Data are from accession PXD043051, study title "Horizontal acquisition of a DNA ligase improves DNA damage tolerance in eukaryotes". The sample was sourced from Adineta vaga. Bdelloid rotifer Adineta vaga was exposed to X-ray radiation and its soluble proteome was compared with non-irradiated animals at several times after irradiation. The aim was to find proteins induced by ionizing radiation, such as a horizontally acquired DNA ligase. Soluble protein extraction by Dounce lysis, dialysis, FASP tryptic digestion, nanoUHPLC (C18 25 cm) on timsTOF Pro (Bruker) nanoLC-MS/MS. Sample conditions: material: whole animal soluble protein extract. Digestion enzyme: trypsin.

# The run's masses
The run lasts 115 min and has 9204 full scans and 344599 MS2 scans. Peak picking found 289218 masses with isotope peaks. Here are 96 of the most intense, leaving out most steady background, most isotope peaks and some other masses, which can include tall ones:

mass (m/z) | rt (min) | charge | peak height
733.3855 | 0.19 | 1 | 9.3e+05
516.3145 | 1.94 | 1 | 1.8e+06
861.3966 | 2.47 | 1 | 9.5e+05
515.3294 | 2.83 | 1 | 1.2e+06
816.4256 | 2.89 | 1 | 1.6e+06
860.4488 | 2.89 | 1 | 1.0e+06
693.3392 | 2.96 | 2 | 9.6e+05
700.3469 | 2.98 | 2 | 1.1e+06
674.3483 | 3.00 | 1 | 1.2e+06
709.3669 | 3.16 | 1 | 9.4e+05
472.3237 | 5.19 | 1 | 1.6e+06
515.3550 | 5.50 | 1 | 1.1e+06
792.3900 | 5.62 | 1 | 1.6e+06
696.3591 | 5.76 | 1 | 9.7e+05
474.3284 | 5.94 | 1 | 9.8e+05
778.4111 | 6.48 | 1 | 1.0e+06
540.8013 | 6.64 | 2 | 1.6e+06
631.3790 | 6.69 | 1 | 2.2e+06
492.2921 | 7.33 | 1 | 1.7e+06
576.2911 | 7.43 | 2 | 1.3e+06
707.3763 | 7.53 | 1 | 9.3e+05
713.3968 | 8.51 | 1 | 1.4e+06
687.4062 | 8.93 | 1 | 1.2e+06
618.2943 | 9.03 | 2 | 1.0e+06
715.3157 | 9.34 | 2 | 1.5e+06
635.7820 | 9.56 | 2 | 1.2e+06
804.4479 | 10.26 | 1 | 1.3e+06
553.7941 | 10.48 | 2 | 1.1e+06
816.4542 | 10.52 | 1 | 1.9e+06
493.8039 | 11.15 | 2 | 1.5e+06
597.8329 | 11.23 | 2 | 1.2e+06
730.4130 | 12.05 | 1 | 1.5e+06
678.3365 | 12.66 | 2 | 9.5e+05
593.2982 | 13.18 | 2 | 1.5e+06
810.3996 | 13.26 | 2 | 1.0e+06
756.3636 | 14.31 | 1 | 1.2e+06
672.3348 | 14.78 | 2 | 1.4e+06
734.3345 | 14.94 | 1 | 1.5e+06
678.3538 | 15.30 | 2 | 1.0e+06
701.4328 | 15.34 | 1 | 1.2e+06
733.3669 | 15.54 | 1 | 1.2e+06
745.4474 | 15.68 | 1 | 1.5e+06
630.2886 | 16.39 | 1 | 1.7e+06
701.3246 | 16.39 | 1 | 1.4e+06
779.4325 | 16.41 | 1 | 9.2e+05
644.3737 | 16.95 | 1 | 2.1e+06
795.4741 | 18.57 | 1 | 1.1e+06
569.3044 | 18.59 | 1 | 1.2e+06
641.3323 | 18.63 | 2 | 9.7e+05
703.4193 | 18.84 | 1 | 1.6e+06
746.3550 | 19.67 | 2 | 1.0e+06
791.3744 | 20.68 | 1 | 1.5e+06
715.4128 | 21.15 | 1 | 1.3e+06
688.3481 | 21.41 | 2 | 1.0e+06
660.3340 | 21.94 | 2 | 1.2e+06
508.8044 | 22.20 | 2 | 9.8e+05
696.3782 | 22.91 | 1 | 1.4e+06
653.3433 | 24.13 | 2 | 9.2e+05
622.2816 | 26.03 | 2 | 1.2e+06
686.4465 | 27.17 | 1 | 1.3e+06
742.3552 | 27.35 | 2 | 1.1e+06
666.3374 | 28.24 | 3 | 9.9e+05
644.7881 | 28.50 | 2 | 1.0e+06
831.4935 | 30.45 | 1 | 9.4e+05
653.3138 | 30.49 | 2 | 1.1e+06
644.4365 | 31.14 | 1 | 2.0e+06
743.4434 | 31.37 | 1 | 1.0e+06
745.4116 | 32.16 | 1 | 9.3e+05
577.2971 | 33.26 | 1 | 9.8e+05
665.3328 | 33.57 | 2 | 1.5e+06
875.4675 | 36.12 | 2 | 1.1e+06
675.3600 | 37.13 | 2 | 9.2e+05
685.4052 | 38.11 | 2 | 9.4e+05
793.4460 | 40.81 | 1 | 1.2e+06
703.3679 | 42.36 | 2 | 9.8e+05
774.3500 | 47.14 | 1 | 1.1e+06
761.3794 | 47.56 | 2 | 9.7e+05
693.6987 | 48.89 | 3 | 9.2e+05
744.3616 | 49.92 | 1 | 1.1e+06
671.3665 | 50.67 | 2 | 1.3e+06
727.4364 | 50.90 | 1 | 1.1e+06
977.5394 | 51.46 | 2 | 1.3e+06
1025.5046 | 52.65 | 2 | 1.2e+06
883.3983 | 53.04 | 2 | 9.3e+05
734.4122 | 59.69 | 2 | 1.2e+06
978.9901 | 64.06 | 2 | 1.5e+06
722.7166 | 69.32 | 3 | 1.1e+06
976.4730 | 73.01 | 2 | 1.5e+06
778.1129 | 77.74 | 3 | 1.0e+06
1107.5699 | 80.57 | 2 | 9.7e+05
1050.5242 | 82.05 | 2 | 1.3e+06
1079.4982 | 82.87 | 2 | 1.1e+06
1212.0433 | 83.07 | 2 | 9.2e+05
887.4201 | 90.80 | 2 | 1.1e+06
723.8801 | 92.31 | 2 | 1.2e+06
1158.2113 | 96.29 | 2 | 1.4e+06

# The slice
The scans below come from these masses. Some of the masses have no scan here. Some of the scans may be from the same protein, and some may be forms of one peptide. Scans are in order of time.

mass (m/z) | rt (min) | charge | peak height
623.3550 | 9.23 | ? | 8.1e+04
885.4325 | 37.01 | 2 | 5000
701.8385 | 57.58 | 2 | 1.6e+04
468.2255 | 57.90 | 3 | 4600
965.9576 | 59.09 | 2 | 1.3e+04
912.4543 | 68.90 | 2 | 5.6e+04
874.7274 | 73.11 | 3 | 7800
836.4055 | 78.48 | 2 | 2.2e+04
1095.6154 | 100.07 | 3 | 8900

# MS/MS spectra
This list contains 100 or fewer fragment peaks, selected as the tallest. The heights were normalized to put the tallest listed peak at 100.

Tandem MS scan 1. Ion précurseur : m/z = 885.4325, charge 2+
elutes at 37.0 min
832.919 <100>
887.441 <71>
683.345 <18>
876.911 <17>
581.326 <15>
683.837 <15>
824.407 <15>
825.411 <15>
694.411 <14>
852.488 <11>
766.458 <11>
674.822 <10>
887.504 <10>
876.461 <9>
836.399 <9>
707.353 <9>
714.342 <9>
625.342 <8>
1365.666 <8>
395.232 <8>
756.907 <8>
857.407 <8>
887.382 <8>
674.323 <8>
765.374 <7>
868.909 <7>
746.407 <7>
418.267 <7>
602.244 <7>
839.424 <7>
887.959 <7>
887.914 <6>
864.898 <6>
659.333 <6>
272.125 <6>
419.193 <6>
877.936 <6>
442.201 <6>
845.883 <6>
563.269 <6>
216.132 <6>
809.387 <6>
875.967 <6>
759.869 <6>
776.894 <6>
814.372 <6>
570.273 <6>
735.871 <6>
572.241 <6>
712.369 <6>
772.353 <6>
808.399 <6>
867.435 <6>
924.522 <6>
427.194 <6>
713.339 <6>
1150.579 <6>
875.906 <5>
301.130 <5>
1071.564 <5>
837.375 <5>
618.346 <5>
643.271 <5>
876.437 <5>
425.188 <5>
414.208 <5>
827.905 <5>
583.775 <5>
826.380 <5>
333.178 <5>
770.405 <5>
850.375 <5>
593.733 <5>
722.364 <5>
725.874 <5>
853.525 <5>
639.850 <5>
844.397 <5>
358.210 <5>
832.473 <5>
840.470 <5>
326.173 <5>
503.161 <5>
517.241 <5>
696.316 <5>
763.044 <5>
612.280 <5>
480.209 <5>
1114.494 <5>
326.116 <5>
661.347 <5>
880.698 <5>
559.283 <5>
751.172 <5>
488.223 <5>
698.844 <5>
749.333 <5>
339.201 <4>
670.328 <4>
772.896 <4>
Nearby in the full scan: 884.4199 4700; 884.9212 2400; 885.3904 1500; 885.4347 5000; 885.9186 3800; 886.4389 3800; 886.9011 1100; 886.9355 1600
Top candidate: unknown

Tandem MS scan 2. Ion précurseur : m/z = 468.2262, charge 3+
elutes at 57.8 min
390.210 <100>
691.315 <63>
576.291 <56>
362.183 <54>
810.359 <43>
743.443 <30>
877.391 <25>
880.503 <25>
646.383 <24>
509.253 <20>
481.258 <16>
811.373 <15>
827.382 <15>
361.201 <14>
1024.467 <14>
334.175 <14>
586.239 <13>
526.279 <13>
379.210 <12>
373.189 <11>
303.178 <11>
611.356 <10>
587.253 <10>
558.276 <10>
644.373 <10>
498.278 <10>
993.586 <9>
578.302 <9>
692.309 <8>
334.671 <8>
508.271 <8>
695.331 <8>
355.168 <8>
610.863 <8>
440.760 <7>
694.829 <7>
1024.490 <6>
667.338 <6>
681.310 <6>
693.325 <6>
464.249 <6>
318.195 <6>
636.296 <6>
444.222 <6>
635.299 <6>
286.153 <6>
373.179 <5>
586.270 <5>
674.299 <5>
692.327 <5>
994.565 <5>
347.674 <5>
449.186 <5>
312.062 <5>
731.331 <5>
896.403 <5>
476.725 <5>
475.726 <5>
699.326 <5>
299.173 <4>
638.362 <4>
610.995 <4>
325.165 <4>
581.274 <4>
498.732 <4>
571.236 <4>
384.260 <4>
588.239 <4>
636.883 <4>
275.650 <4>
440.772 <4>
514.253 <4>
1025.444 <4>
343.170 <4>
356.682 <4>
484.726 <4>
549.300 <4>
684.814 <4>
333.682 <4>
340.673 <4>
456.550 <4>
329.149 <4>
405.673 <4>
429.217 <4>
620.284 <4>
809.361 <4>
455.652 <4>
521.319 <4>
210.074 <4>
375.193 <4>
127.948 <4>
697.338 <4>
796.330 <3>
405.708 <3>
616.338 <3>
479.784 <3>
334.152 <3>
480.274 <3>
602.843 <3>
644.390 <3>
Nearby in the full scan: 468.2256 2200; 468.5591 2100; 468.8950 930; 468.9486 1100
Top candidate: QLHFWNWSER, more likely than not
Protein: Selenium-binding protein (KXQ929_LOCUS26934, A0A819M4V6, Adineta steineri), if the peptide is right
Peak identities: y_5 691.32, b_3-NH3 362.18, y_6 877.39, b_4-NH3 509.25, b_3-H2O 361.20, y_7 1024.47, b_4 526.28, b_3 379.21, b_4-H2O 508.27, b_5-NH3 695.33, y_2-H2O 286.15, y_3-H2O 373.18, y_5-NH3 674.30, b_5-H2O^2 347.67, b_5^2 356.68

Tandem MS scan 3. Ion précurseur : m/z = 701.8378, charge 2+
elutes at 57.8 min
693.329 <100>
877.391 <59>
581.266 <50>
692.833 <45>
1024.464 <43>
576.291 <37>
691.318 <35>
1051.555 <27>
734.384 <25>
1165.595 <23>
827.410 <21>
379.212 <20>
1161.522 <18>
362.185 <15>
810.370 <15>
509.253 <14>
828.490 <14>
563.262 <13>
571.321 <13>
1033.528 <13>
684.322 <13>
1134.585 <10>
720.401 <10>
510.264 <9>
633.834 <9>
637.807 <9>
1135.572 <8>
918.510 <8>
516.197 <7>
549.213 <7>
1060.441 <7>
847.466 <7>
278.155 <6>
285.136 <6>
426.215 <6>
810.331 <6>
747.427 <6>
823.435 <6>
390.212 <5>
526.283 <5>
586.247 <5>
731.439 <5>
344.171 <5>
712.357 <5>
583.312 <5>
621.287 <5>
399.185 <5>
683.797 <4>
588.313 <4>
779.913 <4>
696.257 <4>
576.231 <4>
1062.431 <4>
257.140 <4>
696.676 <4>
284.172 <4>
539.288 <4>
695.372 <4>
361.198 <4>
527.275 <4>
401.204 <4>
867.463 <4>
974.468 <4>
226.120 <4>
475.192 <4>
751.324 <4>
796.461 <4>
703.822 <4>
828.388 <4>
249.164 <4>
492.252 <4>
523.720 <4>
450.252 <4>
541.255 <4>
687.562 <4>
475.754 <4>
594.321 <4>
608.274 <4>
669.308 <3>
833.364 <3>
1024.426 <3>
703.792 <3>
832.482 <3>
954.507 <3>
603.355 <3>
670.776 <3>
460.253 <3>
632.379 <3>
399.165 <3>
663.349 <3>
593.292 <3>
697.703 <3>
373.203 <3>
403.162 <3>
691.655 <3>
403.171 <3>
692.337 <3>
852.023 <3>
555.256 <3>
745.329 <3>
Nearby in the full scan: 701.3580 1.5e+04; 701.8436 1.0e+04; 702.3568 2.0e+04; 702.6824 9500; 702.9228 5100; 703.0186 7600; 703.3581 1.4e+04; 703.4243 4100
Top candidate: QLHFWNWSER, more likely than not
Protein: Selenium-binding protein (KXQ929_LOCUS26934, A0A819M4V6, Adineta steineri), if the peptide is right
Peak identities: parent-NH3^2 693.33, y_6 877.39, y_8^2 581.27, parent-H2O^2 692.83, y_7 1024.46, y_5 691.32, b_3 379.21, y_8 1161.52, b_3-NH3 362.19, b_4-NH3 509.25, y_9^2 637.81, internal HF 285.14, b_4 526.28, b_5 712.36, internal HF-CO 257.14, b_3-H2O 361.20, b_8-H2O^2 541.26, internal WSE 403.16

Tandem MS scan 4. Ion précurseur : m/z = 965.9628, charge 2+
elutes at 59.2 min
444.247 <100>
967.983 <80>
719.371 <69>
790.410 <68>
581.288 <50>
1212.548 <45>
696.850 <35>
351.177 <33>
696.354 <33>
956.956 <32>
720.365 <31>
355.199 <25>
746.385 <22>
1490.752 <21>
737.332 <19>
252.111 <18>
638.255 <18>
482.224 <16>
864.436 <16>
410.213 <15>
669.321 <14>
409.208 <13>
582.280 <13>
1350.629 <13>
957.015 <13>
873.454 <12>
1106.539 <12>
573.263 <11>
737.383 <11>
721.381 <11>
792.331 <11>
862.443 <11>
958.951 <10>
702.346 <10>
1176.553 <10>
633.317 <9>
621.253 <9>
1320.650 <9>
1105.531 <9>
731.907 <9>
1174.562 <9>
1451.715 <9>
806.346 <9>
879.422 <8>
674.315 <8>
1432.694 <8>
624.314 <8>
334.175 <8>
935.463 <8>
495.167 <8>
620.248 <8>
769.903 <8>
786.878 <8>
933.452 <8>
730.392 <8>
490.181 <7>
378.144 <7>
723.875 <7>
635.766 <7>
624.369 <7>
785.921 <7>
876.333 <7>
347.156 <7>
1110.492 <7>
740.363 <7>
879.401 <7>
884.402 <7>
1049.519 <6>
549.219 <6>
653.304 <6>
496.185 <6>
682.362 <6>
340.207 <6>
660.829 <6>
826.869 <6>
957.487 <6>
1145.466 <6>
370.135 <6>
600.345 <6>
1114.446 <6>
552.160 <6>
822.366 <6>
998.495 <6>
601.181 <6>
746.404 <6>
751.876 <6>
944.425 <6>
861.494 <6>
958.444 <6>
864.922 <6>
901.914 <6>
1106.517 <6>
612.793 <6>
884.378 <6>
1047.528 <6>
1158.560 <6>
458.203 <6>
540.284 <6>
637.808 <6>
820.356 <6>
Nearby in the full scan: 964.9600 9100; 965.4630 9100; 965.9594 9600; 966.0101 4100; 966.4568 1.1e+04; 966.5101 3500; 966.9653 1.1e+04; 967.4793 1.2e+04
Top candidate: HNVMVSSEWAAPNVFDK, almost certain
Protein: Selenium-binding protein (KXQ929_LOCUS26934, A0A819M4V6, Adineta steineri)
Peak identities: y_6 719.37, y_7 790.41, b_5 581.29, b_11 1212.55, b_3 351.18, parent-H2O^2 956.96, b_7-H2O 737.33, b_2 252.11, b_4 482.22, y_3 409.21, y_12 1350.63, internal PNVFD 573.26, y_6-NH3 702.35, y_13-NH3 1432.69, b_8 884.40, y_9 1047.53, y_10-H2O 1158.56, internal EWAA 458.20

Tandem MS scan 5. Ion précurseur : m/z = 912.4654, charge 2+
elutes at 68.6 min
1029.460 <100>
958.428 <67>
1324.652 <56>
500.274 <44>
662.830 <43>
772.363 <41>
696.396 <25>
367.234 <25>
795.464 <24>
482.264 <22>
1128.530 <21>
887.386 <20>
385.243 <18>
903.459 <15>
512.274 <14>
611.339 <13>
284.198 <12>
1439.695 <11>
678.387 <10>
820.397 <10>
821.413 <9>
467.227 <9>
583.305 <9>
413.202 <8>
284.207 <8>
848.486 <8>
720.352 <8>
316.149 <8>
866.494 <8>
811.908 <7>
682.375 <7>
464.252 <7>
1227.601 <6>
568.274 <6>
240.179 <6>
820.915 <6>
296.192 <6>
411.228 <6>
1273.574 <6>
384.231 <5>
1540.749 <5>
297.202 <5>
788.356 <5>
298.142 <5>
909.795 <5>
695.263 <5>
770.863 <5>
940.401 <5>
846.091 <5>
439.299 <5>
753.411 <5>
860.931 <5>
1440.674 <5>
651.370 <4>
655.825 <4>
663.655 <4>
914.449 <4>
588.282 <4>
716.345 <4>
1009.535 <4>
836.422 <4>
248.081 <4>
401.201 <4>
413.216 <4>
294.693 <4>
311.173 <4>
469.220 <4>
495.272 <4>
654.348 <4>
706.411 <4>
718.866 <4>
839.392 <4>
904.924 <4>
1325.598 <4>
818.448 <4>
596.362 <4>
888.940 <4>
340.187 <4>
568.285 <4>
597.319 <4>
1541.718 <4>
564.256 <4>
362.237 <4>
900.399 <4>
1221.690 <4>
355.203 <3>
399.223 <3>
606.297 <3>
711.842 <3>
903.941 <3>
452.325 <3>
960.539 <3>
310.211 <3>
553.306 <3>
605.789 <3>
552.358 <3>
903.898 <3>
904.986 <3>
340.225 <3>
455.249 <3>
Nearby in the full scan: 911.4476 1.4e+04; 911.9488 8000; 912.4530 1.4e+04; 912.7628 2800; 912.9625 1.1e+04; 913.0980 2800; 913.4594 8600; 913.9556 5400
Top candidate: no reliable match

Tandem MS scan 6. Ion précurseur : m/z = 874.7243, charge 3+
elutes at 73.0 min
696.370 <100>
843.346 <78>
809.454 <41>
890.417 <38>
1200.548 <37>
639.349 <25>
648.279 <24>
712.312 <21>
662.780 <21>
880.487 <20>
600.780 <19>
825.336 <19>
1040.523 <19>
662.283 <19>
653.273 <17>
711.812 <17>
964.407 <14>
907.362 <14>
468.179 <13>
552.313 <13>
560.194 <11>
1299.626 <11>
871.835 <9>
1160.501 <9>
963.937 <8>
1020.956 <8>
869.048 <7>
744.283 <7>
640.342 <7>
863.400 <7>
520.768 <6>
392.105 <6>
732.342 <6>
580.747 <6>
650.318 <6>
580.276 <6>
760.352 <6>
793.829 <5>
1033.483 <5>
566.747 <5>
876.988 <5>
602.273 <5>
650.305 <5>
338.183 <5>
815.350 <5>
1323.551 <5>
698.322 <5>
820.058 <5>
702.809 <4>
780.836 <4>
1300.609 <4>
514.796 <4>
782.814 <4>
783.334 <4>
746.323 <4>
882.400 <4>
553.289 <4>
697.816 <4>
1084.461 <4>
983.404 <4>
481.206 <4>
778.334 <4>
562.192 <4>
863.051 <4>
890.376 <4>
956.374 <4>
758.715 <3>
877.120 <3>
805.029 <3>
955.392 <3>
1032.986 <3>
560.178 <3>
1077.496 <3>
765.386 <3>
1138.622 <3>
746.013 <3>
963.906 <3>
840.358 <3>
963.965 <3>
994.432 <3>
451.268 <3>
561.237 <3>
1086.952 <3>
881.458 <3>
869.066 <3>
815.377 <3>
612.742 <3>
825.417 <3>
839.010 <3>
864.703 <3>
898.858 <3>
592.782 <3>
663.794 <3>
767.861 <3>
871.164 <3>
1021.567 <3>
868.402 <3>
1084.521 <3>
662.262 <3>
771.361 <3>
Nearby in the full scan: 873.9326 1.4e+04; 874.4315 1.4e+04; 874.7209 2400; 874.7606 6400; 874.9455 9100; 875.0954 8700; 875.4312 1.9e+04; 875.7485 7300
Top candidate: FC(cam)HDPSVP(ox)FGYVC(cam)C(cam)ALGSTIYR, more likely than not
Protein: Selenium-binding protein (KXQ929_LOCUS26934, A0A819M4V6, Adineta steineri), if the peptide is right
Peak identities: y_6 696.37, b_7 843.35, y_7 809.45, y_15^2 890.42, y_10 1200.55, y_5 639.35, b_12^2 13C 712.31, b_11^2 13C 662.78, y_8 880.49, y_10^2 600.78, b_7-H2O 825.34, y_9 1040.52, b_11^2 662.28, b_11-H2O^2 653.27, b_12^2 711.81, b_15^2 907.36, y_4 552.31, b_4 560.19, y_11 1299.63, b_14^2 871.84, b_10 1160.50, parent-NH3^3 869.05, b_6 744.28, y_9^2 520.77, internal C(cam)C(cam)A 392.11, b_10^2 580.75, y_11^2 650.32, internal P(ox)FGYV 580.28, y_13^2 760.35, y_2 338.18, a_7 815.35, b_11 1323.55, b_12-H2O^2 702.81, b_13-H2O^2 782.81, b_17-H2O^2 983.40, b_16^2 963.91, y_3 451.27

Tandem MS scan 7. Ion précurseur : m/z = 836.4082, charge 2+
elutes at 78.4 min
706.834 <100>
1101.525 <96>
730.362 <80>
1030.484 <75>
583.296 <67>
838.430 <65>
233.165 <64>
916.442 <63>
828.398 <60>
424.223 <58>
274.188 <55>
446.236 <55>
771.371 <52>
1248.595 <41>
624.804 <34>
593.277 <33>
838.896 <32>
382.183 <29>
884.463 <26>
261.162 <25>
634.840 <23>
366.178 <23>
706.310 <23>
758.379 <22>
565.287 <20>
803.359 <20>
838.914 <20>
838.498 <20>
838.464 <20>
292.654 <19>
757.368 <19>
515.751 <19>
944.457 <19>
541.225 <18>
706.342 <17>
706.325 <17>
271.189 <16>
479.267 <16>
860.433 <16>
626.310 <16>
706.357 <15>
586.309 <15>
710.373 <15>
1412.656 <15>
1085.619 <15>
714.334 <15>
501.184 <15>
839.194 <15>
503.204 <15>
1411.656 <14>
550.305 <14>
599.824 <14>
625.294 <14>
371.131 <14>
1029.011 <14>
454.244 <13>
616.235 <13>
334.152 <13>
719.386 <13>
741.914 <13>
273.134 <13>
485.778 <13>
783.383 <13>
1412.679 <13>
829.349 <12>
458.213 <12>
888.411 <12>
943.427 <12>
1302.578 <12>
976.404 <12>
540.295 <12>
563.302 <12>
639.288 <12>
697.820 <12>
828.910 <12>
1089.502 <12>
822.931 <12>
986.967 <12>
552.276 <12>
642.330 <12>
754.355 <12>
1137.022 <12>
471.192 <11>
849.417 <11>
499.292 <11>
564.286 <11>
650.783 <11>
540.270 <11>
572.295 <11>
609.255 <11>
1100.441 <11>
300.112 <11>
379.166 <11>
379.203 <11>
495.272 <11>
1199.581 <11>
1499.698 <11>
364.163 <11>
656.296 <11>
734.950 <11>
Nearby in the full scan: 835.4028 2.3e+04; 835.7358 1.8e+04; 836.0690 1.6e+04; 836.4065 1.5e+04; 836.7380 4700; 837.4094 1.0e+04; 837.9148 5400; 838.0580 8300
Top candidate: FLYFANWFHGDVR, almost certain
Protein: a variant or close relative of Selenium-binding protein (KXQ929_LOCUS26934, A0A819M4V6, Adineta steineri)
Peak identities: y_9 1101.53, y_6 730.36, y_8 1030.48, y_5 583.30, a_2 233.17, y_7 916.44, b_3 424.22, y_2 274.19, y_4 446.24, y_10 1248.60, y_10^2 624.80, b_2 261.16, y_5-H2O 565.29, y_8^2 515.75, y_11^2 706.33, y_11 13C 1412.66, y_11 1411.66, y_11-NH3^2 697.82, b_5 642.33, y_12-NH3^2 754.36

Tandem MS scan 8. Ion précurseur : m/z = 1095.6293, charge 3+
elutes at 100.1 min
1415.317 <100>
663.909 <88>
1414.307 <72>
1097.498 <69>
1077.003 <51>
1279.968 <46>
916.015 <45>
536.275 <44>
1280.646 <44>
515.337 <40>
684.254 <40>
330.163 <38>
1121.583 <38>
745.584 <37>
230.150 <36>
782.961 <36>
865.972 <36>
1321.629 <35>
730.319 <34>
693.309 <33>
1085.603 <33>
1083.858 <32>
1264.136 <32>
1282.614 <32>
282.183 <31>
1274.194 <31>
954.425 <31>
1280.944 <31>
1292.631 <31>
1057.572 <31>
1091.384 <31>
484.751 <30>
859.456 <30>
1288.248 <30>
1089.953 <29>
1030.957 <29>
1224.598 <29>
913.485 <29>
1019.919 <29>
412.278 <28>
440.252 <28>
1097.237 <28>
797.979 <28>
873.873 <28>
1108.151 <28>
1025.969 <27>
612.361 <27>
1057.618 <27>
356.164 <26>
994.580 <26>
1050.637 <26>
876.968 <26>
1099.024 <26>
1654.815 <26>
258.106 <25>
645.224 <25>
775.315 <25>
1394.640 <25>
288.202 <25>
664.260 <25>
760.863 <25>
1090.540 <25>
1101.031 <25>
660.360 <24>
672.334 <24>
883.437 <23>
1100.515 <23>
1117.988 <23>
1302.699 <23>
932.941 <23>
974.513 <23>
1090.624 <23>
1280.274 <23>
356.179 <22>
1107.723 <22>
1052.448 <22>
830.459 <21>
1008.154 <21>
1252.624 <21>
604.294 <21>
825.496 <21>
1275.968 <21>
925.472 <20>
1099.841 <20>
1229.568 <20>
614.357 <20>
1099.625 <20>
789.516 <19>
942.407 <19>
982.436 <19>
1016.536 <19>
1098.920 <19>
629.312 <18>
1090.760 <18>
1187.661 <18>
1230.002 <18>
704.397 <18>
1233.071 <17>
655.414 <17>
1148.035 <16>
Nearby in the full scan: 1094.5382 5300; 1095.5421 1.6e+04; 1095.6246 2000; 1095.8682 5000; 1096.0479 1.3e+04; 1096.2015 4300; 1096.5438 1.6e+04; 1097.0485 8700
Top candidate: none found

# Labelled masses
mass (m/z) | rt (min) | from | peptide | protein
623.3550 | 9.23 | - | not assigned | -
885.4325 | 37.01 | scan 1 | not assigned | -
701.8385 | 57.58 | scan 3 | QLHFWNWSER (uncertain) | Selenium-binding protein (A0A819M4V6), if the peptide is right
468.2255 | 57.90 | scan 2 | QLHFWNWSER (uncertain) | Selenium-binding protein (A0A819M4V6), if the peptide is right
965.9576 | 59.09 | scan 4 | HNVMVSSEWAAPNVFDK | Selenium-binding protein (A0A819M4V6)
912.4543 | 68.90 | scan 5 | not assigned | -
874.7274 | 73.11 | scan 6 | FC(cam)HDPSVP(ox)FGYVC(cam)C(cam)ALGSTIYR (uncertain) | Selenium-binding protein (A0A819M4V6), if the peptide is right
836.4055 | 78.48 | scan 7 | FLYFANWFHGDVR | a variant or close relative of Selenium-binding protein (A0A819M4V6)
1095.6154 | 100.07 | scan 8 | not assigned | -

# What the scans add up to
- Scans 4 and 7: 2 peptides of Selenium-binding protein (KXQ929_LOCUS26934, A0A819M4V6, Adineta steineri) or of its close relatives. Scans 2, 3 and 6 may belong here too.